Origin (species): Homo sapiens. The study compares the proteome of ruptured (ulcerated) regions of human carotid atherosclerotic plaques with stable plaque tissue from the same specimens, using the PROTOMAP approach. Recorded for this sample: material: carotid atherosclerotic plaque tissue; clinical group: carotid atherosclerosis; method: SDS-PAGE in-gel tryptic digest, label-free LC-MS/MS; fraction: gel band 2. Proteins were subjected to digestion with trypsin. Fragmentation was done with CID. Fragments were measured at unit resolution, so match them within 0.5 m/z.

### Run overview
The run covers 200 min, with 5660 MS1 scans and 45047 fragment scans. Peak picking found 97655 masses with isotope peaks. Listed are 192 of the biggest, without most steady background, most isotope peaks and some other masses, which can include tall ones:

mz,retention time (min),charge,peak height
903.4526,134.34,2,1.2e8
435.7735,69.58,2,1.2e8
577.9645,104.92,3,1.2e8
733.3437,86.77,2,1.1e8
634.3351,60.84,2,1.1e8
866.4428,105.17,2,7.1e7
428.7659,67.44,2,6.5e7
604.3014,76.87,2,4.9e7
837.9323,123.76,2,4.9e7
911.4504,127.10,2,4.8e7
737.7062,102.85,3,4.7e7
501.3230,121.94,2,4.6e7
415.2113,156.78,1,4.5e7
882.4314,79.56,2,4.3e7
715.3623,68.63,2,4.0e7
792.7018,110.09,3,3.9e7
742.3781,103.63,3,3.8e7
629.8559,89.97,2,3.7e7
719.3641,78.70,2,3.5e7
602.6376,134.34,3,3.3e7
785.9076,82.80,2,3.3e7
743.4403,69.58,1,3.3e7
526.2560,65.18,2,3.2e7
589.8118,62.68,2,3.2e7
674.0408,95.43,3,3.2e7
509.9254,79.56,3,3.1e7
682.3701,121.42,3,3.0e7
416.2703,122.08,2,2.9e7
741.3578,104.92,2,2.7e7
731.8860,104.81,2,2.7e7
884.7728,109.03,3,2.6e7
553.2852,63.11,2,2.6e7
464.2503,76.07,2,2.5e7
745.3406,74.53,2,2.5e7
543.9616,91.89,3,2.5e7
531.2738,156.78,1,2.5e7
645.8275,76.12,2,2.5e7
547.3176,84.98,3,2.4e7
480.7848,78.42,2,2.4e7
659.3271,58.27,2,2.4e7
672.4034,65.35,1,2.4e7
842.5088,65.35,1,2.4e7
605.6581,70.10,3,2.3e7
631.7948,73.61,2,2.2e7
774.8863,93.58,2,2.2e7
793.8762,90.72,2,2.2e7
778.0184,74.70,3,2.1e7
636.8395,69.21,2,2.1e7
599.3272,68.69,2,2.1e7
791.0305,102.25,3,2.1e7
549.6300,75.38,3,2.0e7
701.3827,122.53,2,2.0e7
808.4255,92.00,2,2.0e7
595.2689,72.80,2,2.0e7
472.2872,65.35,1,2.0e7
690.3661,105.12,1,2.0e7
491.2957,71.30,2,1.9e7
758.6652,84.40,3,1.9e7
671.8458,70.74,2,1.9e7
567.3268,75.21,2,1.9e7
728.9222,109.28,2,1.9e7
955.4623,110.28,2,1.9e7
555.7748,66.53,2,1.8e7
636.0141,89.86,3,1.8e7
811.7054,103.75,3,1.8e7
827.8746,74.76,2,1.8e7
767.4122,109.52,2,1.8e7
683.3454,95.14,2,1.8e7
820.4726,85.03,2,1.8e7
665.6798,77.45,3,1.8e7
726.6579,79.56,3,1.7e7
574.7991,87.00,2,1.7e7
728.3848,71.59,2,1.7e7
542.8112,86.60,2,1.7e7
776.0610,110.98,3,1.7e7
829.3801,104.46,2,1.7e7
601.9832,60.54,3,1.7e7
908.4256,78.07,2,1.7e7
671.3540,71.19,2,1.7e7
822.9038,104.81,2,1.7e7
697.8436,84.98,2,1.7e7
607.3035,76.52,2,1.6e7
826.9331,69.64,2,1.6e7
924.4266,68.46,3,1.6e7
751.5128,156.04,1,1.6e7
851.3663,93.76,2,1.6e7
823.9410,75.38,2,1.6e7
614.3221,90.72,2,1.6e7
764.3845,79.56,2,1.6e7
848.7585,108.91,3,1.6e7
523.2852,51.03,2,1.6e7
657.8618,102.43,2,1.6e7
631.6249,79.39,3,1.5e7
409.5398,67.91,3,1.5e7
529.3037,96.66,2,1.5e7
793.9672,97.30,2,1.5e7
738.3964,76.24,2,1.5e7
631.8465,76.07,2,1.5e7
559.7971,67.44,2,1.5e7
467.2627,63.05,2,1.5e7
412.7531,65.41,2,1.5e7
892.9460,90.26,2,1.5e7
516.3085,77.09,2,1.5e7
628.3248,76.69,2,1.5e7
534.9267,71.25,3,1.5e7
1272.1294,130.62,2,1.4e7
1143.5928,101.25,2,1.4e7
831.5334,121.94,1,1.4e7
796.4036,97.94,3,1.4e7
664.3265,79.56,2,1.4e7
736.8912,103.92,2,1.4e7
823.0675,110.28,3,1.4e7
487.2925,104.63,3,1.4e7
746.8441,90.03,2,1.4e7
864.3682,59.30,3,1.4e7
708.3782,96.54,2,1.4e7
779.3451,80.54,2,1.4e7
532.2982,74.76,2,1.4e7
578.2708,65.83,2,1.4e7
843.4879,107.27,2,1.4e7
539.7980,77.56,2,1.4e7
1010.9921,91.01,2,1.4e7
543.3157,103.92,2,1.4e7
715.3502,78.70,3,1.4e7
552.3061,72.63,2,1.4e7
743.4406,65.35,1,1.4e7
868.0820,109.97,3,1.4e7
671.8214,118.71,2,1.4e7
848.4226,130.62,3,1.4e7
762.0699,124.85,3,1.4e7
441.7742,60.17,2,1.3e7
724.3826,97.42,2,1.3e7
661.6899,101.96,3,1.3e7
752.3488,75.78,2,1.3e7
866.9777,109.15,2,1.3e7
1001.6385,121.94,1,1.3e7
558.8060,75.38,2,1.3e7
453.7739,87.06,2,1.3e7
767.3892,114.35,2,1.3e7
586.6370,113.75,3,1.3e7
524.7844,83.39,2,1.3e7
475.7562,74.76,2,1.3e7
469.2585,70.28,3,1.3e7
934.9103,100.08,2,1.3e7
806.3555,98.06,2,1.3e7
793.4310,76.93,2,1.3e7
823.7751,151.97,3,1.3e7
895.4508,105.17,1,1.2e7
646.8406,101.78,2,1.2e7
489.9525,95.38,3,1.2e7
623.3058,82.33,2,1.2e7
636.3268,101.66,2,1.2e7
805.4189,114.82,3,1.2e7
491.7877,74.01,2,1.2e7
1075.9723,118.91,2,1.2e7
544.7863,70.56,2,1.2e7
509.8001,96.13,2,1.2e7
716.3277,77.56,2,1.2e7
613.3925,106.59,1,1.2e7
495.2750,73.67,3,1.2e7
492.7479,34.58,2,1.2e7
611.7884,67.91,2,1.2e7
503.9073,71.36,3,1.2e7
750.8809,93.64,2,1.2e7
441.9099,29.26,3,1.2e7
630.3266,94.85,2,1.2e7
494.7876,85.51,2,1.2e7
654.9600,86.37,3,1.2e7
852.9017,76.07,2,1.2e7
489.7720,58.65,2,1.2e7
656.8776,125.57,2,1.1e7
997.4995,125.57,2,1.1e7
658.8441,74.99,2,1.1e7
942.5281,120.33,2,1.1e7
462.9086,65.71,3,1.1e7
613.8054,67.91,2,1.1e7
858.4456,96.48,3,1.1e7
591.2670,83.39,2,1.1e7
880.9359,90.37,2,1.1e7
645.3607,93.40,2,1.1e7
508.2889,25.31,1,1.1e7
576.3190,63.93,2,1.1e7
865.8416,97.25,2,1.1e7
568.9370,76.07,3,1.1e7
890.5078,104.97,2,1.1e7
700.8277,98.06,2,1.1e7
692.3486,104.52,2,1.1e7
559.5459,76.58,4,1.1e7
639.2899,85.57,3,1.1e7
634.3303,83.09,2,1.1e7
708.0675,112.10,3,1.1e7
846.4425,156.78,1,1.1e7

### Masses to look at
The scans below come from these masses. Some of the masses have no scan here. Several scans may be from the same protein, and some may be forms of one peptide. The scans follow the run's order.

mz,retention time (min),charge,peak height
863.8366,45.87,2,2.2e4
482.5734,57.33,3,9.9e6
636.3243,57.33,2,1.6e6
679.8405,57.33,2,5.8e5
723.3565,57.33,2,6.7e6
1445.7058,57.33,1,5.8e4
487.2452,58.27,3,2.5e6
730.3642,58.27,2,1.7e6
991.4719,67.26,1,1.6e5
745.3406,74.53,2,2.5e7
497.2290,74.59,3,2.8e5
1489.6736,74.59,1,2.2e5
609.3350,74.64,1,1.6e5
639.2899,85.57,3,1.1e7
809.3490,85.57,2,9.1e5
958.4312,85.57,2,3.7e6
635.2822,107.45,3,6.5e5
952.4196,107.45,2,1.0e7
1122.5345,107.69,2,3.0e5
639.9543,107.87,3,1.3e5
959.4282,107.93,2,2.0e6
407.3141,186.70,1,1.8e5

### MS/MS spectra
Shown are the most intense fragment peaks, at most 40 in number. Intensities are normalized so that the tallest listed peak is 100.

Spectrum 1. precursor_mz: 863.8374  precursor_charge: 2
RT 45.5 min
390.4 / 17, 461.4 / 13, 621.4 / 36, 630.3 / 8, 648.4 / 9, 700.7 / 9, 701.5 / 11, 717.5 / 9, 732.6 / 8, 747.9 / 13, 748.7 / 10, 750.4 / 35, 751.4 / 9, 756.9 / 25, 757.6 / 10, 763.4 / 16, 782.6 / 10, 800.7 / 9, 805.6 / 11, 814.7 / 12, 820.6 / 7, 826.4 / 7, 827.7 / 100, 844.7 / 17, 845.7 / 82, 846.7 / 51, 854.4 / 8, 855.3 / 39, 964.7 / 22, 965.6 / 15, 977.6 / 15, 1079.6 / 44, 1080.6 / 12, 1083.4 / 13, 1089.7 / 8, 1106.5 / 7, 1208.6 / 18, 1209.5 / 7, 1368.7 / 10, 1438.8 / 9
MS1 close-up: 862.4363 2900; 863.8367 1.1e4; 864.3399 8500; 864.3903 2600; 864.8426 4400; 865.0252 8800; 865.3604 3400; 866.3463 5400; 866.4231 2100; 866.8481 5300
Shortlist:
1. VN[+0.9840]GSC[+57.0215]EDVDEC[+57.0215]ATGGR (prob. 0.95)
Peak assignments:
390.4 → y4+
461.4 → y5+
621.4 → y6+
750.4 → y7+
964.7 → y9+
1079.6 → y10+
1208.6 → y11+
1368.7 → y12+
756.9 → y14++
814.7 → y15++
648.4 → b6+
763.4 → b7+
977.6 → b9+
1106.5 → b10+
1438.8 → b13+
747.9 → y14-H2O++
805.6 → y15-H2O++
630.3 → b6-H2O+
1089.7 → b10-NH3+
855.3 → p-H2O++
751.4 → y7+ iso1
965.6 → y9+ iso1
1080.6 → y10+ iso1
1209.5 → y11+ iso1

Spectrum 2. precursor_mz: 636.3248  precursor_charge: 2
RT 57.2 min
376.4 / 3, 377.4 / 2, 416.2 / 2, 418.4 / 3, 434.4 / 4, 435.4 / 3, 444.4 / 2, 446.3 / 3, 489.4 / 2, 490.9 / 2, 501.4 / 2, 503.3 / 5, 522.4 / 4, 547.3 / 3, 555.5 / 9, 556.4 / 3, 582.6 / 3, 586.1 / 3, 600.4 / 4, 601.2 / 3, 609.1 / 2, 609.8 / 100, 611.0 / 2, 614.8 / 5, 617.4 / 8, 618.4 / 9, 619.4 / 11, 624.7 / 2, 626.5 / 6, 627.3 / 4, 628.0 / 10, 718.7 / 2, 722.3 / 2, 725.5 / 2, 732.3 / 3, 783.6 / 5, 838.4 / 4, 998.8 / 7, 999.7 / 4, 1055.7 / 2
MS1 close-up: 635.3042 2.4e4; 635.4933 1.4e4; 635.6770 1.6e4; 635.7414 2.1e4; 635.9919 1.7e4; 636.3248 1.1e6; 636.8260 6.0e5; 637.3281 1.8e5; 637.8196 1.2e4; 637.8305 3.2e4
Shortlist:
1. C[+57.0215]ISQHVISEAK (prob. 0.99)
Peak assignments:
434.4 → y4+
783.6 → y7+
998.8 → y9+
489.4 → b4+
626.5 → b5+
725.5 → b6+
838.4 → b7+
999.7 → y9+ iso1

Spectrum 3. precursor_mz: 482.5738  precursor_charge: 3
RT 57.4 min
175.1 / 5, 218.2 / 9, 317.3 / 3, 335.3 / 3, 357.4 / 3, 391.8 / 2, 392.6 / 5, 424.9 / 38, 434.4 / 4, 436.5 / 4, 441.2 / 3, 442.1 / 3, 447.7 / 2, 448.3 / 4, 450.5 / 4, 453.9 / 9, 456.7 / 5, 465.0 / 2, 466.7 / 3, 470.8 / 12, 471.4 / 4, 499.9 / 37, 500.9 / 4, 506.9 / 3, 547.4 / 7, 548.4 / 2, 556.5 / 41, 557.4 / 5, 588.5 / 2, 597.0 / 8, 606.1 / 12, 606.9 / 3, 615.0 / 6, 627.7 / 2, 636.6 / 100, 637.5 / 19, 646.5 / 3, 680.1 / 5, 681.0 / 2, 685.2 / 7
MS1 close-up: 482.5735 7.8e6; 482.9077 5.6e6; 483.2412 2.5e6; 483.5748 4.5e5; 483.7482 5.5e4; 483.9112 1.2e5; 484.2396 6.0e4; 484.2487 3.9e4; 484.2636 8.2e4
Shortlist:
1. SSC[+57.0215]ISQHVISEAK (prob. 0.99)
Peak assignments:
218.2 → y2+
434.4 → y4+
547.4 → y5+
646.5 → y6+
499.9 → y9++
556.5 → y10++
636.6 → y11++
424.9 → y11+++
453.9 → y12+++
175.1 → b2+
335.3 → b3+
448.3 → b4+
450.5 → b8++
506.9 → b9++
615.0 → b11++
606.1 → b11-H2O++
548.4 → y5+ iso1

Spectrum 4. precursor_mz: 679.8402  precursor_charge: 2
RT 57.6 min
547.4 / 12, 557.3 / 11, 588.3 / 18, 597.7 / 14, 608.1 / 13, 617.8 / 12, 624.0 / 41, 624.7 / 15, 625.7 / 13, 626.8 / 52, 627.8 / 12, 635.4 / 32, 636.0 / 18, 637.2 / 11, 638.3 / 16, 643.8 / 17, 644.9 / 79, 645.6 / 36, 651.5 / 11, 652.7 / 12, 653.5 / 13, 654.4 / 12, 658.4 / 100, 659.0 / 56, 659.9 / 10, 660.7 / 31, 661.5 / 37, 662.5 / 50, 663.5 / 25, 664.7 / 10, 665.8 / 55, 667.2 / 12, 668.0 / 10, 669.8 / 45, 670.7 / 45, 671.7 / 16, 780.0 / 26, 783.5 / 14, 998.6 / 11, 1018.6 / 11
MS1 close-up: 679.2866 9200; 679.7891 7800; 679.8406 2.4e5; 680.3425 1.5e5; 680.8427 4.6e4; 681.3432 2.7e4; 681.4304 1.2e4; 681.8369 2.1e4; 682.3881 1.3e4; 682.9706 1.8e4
Shortlist:
1. SC[+57.0215]ISQHVISEAK (prob. 0.40)
Peak assignments:
547.4 → y5+
783.5 → y7+
998.6 → y9+
670.7 → p-H2O++

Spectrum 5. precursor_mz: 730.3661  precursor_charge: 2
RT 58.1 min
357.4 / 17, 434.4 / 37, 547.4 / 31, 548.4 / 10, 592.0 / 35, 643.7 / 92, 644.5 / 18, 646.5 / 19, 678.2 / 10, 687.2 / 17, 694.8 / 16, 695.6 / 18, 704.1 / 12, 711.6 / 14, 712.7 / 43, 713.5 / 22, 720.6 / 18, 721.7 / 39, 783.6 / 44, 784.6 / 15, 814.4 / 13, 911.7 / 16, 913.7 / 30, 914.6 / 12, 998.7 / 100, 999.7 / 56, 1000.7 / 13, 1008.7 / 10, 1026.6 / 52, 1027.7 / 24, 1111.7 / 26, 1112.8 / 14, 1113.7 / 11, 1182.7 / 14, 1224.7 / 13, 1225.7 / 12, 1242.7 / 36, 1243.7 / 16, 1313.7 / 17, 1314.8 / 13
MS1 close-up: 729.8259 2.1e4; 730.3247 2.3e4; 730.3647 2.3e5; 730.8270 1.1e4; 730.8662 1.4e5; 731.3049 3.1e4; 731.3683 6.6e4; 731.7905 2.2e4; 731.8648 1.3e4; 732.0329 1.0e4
Compared with scan 3, the neutral mass is about 14.02 Da heavier. The peaks in common include that scan's y4+, y5+ and y6+. Shifted by that mass, divided by the ion's charge: scan 3's y11++ to 643.7.
Shortlist:
1. SSC[+71.0371]ISQHVISEAK (prob. 0.65)
Peak assignments:
434.4 → y4+
547.4 → y5+
646.5 → y6+
783.6 → y7+
911.7 → y8+
998.7 → y9+
1111.7 → y10+
643.7 → y11++
687.2 → y12++
814.4 → b7+
913.7 → b8+
1026.6 → b9+
1113.7 → b10+
1242.7 → b11+
1313.7 → b12+
1008.7 → b9-H2O+
1224.7 → b11-H2O+
721.7 → p-H2O++
548.4 → y5+ iso1
784.6 → y7+ iso1
914.6 → b8+ iso1
999.7 → y9+ iso1
1027.7 → b9+ iso1
1112.8 → y10+ iso1
1243.7 → b11+ iso1
1314.8 → b12+ iso1

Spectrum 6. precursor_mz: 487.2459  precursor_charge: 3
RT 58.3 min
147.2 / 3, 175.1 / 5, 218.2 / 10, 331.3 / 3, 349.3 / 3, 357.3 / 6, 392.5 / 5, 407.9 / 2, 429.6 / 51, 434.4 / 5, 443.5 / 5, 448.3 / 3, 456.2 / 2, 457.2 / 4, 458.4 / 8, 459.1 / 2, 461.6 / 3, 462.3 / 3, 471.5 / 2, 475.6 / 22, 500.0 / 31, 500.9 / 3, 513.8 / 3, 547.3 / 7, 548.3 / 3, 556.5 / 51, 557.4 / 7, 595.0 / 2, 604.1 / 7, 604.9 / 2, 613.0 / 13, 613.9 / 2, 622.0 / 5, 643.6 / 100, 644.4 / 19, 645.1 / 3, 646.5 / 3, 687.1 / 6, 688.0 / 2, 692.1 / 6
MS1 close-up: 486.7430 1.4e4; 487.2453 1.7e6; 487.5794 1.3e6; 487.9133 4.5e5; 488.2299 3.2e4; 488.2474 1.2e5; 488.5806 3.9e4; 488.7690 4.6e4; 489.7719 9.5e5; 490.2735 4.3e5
Relative to scan 3, the neutral mass is about 14.02 Da heavier. The peaks in common include that scan's b2+, y2+, y5+, y6+, y9++ and y10++. Moved by the same mass, divided by the ion's charge: scan 3's b3+ to 349.3, b4+ to 462.3, b8++ to 457.2, b9++ to 513.8, y11++ to 643.6.
Shortlist:
1. SSC[+71.0371]ISQHVISEAK (prob. 0.90)
Peak assignments:
218.2 → y2+
547.3 → y5+
646.5 → y6+
500.0 → y9++
556.5 → y10++
643.6 → y11++
429.6 → y11+++
458.4 → y12+++
175.1 → b2+
349.3 → b3+
462.3 → b4+
457.2 → b8++
513.8 → b9++
613.0 → b11-H2O++

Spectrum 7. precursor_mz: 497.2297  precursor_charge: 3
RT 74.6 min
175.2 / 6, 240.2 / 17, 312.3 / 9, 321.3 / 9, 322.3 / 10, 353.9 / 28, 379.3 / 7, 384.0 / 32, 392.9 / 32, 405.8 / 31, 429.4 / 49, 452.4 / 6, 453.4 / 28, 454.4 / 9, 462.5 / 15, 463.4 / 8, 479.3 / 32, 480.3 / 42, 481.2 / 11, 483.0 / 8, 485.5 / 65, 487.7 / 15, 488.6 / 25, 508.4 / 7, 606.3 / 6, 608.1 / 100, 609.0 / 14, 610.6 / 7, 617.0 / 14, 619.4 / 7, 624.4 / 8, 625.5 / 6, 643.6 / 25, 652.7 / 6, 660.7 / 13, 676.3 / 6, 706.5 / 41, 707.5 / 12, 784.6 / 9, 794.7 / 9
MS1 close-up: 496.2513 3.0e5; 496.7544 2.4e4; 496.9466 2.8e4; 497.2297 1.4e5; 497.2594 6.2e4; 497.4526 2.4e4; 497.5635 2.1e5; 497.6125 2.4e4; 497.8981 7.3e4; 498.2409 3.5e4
Shortlist:
1. VSAPDGPC[+57.0215]PTGFER (prob. 0.99)
Peak assignments:
175.2 → y1+
508.4 → y4+
706.5 → y6+
353.9 → y6++
617.0 → y11++
652.7 → y12++
624.4 → b7+
784.6 → b8+
392.9 → b8++
643.6 → y12-H2O++
240.2 → b3-H2O+
452.4 → b5-H2O+
606.3 → b7-H2O+
384.0 → b8-H2O++
707.5 → y6+ iso1

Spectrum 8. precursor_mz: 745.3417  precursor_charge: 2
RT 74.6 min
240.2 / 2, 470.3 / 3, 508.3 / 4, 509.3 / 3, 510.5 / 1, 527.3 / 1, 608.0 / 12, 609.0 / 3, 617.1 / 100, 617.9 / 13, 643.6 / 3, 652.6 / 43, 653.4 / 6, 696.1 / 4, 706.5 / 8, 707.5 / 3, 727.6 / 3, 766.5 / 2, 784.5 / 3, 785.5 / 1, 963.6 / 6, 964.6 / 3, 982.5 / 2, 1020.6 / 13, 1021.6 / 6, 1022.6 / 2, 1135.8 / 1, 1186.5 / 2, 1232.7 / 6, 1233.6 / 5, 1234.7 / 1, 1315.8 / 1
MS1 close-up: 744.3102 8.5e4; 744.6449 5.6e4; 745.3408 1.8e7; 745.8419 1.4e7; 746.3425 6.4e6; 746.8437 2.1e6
Same neutral mass as scan 7, in a different charge state and at about the same time. Shared peaks include that scan's b8+, y4+, y6+, y11++ and y12++.
Shortlist:
1. VSAPDGPC[+57.0215]PTGFER (prob. 0.99)
Peak assignments:
508.3 → y4+
706.5 → y6+
963.6 → y8+
1020.6 → y9+
1232.7 → y11+
617.1 → y11++
652.6 → y12++
696.1 → y13++
470.3 → b5+
527.3 → b6+
784.5 → b8+
982.5 → b10+
1186.5 → b12+
1315.8 → b13+
608.0 → y11-H2O++
643.6 → y12-H2O++
240.2 → b3-H2O+
766.5 → b8-H2O+
707.5 → y6+ iso1
785.5 → b8+ iso1
1233.6 → y11+ iso1

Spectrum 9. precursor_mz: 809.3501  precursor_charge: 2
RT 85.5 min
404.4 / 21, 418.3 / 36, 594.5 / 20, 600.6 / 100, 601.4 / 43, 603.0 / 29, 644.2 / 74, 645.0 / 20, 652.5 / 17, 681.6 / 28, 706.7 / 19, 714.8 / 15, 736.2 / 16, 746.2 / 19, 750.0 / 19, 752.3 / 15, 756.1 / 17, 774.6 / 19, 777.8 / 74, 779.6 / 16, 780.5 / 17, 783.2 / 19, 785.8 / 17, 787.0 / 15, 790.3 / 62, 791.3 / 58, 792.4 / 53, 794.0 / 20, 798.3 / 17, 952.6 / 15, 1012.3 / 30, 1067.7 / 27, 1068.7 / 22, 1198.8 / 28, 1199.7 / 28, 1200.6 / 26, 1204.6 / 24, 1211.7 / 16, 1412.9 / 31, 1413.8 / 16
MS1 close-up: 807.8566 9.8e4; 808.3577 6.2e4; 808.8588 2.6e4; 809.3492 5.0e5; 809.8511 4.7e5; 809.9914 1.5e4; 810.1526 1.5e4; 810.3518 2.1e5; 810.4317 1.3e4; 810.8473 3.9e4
Shortlist:
1. AWGVHDC[+57.0215]QLC[+57.0215]SER (prob. 0.50)
Peak assignments:
952.6 → y7+
1204.6 → y9+
603.0 → y9++
652.5 → y10++
1067.7 → y8+ or b9+

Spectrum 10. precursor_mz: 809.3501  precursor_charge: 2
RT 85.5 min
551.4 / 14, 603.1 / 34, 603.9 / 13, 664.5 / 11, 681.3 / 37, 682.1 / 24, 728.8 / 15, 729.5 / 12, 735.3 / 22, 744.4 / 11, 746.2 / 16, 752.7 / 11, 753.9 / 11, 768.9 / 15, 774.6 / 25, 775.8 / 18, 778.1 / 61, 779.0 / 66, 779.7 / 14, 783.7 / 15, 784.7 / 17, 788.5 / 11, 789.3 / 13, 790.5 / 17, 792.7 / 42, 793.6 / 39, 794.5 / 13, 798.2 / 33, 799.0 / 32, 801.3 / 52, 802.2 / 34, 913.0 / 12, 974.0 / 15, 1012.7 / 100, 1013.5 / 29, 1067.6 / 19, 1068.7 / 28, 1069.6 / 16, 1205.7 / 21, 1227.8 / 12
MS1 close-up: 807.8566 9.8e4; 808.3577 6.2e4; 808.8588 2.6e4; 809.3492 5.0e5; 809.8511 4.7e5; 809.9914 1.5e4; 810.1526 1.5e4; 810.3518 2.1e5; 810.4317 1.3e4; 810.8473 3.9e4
Shortlist:
1. AWGVHDC[+57.0215]QLC[+57.0215]SER (prob. 0.99)
Peak assignments:
664.5 → y5+
792.7 → y6+
603.1 → y9++
681.3 → y11++
1227.8 → b10+
551.4 → y4+ or b5+
1067.6 → y8+ or b9+
801.3 → p-NH3++

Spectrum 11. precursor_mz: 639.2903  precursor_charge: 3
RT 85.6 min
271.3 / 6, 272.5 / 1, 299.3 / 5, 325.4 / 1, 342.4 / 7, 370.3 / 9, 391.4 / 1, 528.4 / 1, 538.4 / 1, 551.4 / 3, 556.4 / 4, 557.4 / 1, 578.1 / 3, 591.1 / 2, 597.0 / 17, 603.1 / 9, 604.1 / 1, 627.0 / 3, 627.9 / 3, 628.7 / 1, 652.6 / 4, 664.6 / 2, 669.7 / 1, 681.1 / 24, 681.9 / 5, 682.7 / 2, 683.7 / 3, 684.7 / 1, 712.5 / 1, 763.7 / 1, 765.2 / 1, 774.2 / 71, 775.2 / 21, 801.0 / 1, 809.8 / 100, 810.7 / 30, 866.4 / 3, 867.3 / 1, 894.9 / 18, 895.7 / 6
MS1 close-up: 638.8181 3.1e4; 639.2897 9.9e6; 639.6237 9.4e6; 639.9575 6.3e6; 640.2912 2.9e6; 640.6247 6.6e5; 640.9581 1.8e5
Shortlist:
1. GAGLAWGVHDC[+57.0215]QLC[+57.0215]SER (prob. 0.99)
Peak assignments:
551.4 → y4+
603.1 → y9++
652.6 → y10++
681.1 → y11++
774.2 → y12++
809.8 → y13++
894.9 → y15++
597.0 → y15+++
299.3 → b4+
370.3 → b5+
556.4 → b6+
712.5 → b8+
627.0 → b12++
683.7 → b13++
271.3 → a4+
342.4 → a5+
557.4 → b6+ iso1

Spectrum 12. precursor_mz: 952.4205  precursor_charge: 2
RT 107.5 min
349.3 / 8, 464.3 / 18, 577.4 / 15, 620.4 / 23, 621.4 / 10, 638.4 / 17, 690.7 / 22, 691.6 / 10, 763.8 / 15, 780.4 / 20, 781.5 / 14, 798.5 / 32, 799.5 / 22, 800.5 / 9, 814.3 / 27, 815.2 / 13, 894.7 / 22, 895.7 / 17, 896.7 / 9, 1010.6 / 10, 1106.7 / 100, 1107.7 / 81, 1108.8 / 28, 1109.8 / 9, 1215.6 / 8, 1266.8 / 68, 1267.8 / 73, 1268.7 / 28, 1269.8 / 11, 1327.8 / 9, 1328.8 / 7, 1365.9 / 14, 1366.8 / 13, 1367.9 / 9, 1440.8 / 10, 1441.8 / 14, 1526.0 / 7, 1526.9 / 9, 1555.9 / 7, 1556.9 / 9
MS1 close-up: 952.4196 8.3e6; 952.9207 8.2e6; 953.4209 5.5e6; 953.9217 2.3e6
Shortlist:
1. GGYTC[+57.0215]VC[+57.0215]PDGFLLDSSR (prob. 0.99)
Peak assignments:
349.3 → y3+
464.3 → y4+
577.4 → y5+
690.7 → y6+
894.7 → y8+
1106.7 → y10+
1266.8 → y11+
1365.9 → y12+
1526.0 → y13+
763.8 → y13++
814.3 → y14++
638.4 → b6+
798.5 → b7+
1010.6 → b9+
1327.8 → b12+
1440.8 → b13+
1555.9 → b14+
620.4 → b6-H2O+
780.4 → b7-H2O+
621.4 → b6-H2O+ iso1
691.6 → y6+ iso1
1107.7 → y10+ iso1
1328.8 → b12+ iso1
1366.8 → y12+ iso1

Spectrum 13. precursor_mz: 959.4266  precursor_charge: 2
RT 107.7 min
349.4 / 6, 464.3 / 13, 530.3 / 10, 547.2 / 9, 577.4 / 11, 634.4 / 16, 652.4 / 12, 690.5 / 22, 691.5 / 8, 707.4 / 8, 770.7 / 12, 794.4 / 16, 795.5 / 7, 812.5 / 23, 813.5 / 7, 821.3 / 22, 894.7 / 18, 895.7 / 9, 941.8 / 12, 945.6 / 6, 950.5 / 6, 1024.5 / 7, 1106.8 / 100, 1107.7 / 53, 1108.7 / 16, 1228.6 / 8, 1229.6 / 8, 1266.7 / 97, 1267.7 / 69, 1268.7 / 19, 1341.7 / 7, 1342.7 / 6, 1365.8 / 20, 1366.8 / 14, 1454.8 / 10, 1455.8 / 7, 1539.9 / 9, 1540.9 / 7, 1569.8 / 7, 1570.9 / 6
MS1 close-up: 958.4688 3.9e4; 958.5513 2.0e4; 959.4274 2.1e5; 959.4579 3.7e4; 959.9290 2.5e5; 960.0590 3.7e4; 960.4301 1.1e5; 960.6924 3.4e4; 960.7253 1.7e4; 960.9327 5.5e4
Compared with scan 12, this peptide measures about 14.01 Da heavier. Recurring here: scan 12's y3+, y4+, y5+, y6+, y8+, y10+, y11+ and y12+. Shifted by that mass: scan 12's b6+ to 652.4, b7+ to 812.5, b9+ to 1024.5, b12+ to 1341.7, b13+ to 1454.8.
Shortlist:
1. GGYTC[+71.0371]VC[+57.0215]PDGFLLDSSR (prob. 0.90)
Peak assignments:
349.4 → y3+
464.3 → y4+
577.4 → y5+
690.5 → y6+
894.7 → y8+
1106.8 → y10+
1266.7 → y11+
1365.8 → y12+
1539.9 → y13+
770.7 → y13++
821.3 → y14++
652.4 → b6+
812.5 → b7+
1024.5 → b9+
1228.6 → b11+
1341.7 → b12+
1454.8 → b13+
1569.8 → b14+
634.4 → b6-H2O+
794.4 → b7-H2O+
950.5 → p-H2O++
691.5 → y6+ iso1
795.5 → b7-H2O+ iso1
813.5 → b7+ iso1
895.7 → y8+ iso1
1107.7 → y10+ iso1
1229.6 → b11+ iso1
1267.7 → y11+ iso1
1342.7 → b12+ iso1
1366.8 → y12+ iso1
1455.8 → b13+ iso1
1540.9 → y13+ iso1
1570.9 → b14+ iso1

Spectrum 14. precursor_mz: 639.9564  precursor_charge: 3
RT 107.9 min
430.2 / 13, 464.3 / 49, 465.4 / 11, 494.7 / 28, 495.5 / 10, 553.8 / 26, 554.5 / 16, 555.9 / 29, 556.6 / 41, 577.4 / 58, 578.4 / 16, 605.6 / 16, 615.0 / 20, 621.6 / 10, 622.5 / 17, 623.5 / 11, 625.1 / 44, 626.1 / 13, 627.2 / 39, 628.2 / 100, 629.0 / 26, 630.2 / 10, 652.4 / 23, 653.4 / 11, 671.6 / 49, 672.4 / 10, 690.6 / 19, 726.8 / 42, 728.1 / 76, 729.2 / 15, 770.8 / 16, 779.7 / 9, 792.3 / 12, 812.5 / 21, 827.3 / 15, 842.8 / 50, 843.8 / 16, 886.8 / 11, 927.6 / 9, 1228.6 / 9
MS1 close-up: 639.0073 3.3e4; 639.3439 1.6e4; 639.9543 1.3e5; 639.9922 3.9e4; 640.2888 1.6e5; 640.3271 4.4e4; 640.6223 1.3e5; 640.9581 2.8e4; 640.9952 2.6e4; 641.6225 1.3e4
Shortlist:
1. GGYTC[+57.0215]VC[+71.0371]PDGFLLDSSR (prob. 0.35)
Peak assignments:
464.3 → y4+
577.4 → y5+
553.8 → y10++
770.8 → y13++
812.5 → b7+
1228.6 → b11+
615.0 → b11++
671.6 → b12++
728.1 → b13++
690.6 → y6+ or y12++
465.4 → y4+ iso1
578.4 → y5+ iso1

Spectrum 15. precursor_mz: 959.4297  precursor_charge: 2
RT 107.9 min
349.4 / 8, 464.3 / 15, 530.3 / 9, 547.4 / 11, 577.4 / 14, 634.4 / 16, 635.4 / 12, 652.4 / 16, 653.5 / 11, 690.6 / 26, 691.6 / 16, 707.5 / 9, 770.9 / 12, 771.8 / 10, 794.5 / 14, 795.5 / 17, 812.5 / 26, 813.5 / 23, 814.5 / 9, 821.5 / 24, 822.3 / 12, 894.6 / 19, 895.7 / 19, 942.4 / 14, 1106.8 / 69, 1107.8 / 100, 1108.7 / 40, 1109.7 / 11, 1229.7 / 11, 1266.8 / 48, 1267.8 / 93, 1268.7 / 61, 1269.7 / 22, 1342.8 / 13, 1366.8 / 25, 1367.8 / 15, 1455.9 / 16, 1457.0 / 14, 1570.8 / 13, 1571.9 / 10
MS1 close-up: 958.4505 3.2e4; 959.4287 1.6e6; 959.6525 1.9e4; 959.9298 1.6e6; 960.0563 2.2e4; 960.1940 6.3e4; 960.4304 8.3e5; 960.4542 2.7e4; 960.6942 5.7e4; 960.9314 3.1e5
Shortlist:
1. GGYTC[+71.0371]VC[+57.0215]PDGFLLDSSR (prob. 0.35)
Peak assignments:
349.4 → y3+
464.3 → y4+
577.4 → y5+
690.6 → y6+
894.6 → y8+
1106.8 → y10+
1266.8 → y11+
652.4 → b6+
812.5 → b7+
634.4 → b6-H2O+
794.5 → b7-H2O+

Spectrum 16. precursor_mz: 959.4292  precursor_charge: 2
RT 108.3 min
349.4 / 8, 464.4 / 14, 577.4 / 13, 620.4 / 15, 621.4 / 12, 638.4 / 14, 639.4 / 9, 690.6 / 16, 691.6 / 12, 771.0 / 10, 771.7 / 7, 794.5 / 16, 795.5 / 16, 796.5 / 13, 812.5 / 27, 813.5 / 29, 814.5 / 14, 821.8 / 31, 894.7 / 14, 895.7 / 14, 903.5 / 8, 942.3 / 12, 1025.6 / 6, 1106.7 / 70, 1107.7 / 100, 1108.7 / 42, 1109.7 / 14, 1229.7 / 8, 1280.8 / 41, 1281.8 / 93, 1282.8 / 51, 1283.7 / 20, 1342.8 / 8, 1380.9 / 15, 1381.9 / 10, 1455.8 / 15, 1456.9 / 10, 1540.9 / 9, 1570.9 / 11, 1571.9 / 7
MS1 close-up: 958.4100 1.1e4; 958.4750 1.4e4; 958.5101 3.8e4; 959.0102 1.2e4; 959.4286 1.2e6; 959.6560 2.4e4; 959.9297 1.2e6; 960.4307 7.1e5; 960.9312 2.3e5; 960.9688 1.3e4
Shortlist:
1. GGYTC[+57.0215]VC[+71.0371]PDGFLLDSSR (prob. 0.40)
Peak assignments:
349.4 → y3+
464.4 → y4+
577.4 → y5+
690.6 → y6+
894.7 → y8+
1106.7 → y10+
1280.8 → y11+
638.4 → b6+
812.5 → b7+
620.4 → b6-H2O+
794.5 → b7-H2O+

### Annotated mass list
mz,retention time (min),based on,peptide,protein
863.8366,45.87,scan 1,VN[+0.9840]GSC[+57.0215]EDVDEC[+57.0215]ATGGR,LTBP4
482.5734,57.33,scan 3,SSC[+57.0215]ISQHVISEAK,LTBP4
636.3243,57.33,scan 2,C[+57.0215]ISQHVISEAK,LTBP4
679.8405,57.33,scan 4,SC[+57.0215]ISQHVISEAK (only a guess),"LTBP4, if the peptide is right"
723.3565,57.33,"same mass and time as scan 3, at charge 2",SSC[+57.0215]ISQHVISEAK,LTBP4
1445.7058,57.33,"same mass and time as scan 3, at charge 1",SSC[+57.0215]ISQHVISEAK,LTBP4
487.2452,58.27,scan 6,SSC[+71.0371]ISQHVISEAK,LTBP4
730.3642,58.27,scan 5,SSC[+71.0371]ISQHVISEAK (uncertain),"LTBP4, if the peptide is right"
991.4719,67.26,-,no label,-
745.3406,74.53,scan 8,VSAPDGPC[+57.0215]PTGFER,LTBP4
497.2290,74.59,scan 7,VSAPDGPC[+57.0215]PTGFER,LTBP4
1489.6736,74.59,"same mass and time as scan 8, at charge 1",VSAPDGPC[+57.0215]PTGFER,LTBP4
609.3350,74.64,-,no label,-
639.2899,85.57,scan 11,GAGLAWGVHDC[+57.0215]QLC[+57.0215]SER,LTBP4
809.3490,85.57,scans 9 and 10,AWGVHDC[+57.0215]QLC[+57.0215]SER,LTBP4
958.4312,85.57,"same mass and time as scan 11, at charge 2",GAGLAWGVHDC[+57.0215]QLC[+57.0215]SER,LTBP4
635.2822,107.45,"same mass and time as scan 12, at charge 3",GGYTC[+57.0215]VC[+57.0215]PDGFLLDSSR,LTBP4
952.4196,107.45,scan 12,GGYTC[+57.0215]VC[+57.0215]PDGFLLDSSR,LTBP4
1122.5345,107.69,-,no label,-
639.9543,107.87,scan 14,GGYTC[+57.0215]VC[+71.0371]PDGFLLDSSR (only a guess),"LTBP4, if the peptide is right"
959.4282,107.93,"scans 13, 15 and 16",GGYTC[+71.0371]VC[+57.0215]PDGFLLDSSR,LTBP4
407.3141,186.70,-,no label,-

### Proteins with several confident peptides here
- Scans 1, 2, 3, 6, 7, 8, 10, 11, 12 and 13: 7 peptides of Latent-transforming growth factor beta-binding protein 4 (LTBP4, Q8N2S1). These scans cover residues 314-330, 337-366 and 377-406 of its 1624 residues. Scans 4, 5, 9, 14, 15 and 16 may belong here too.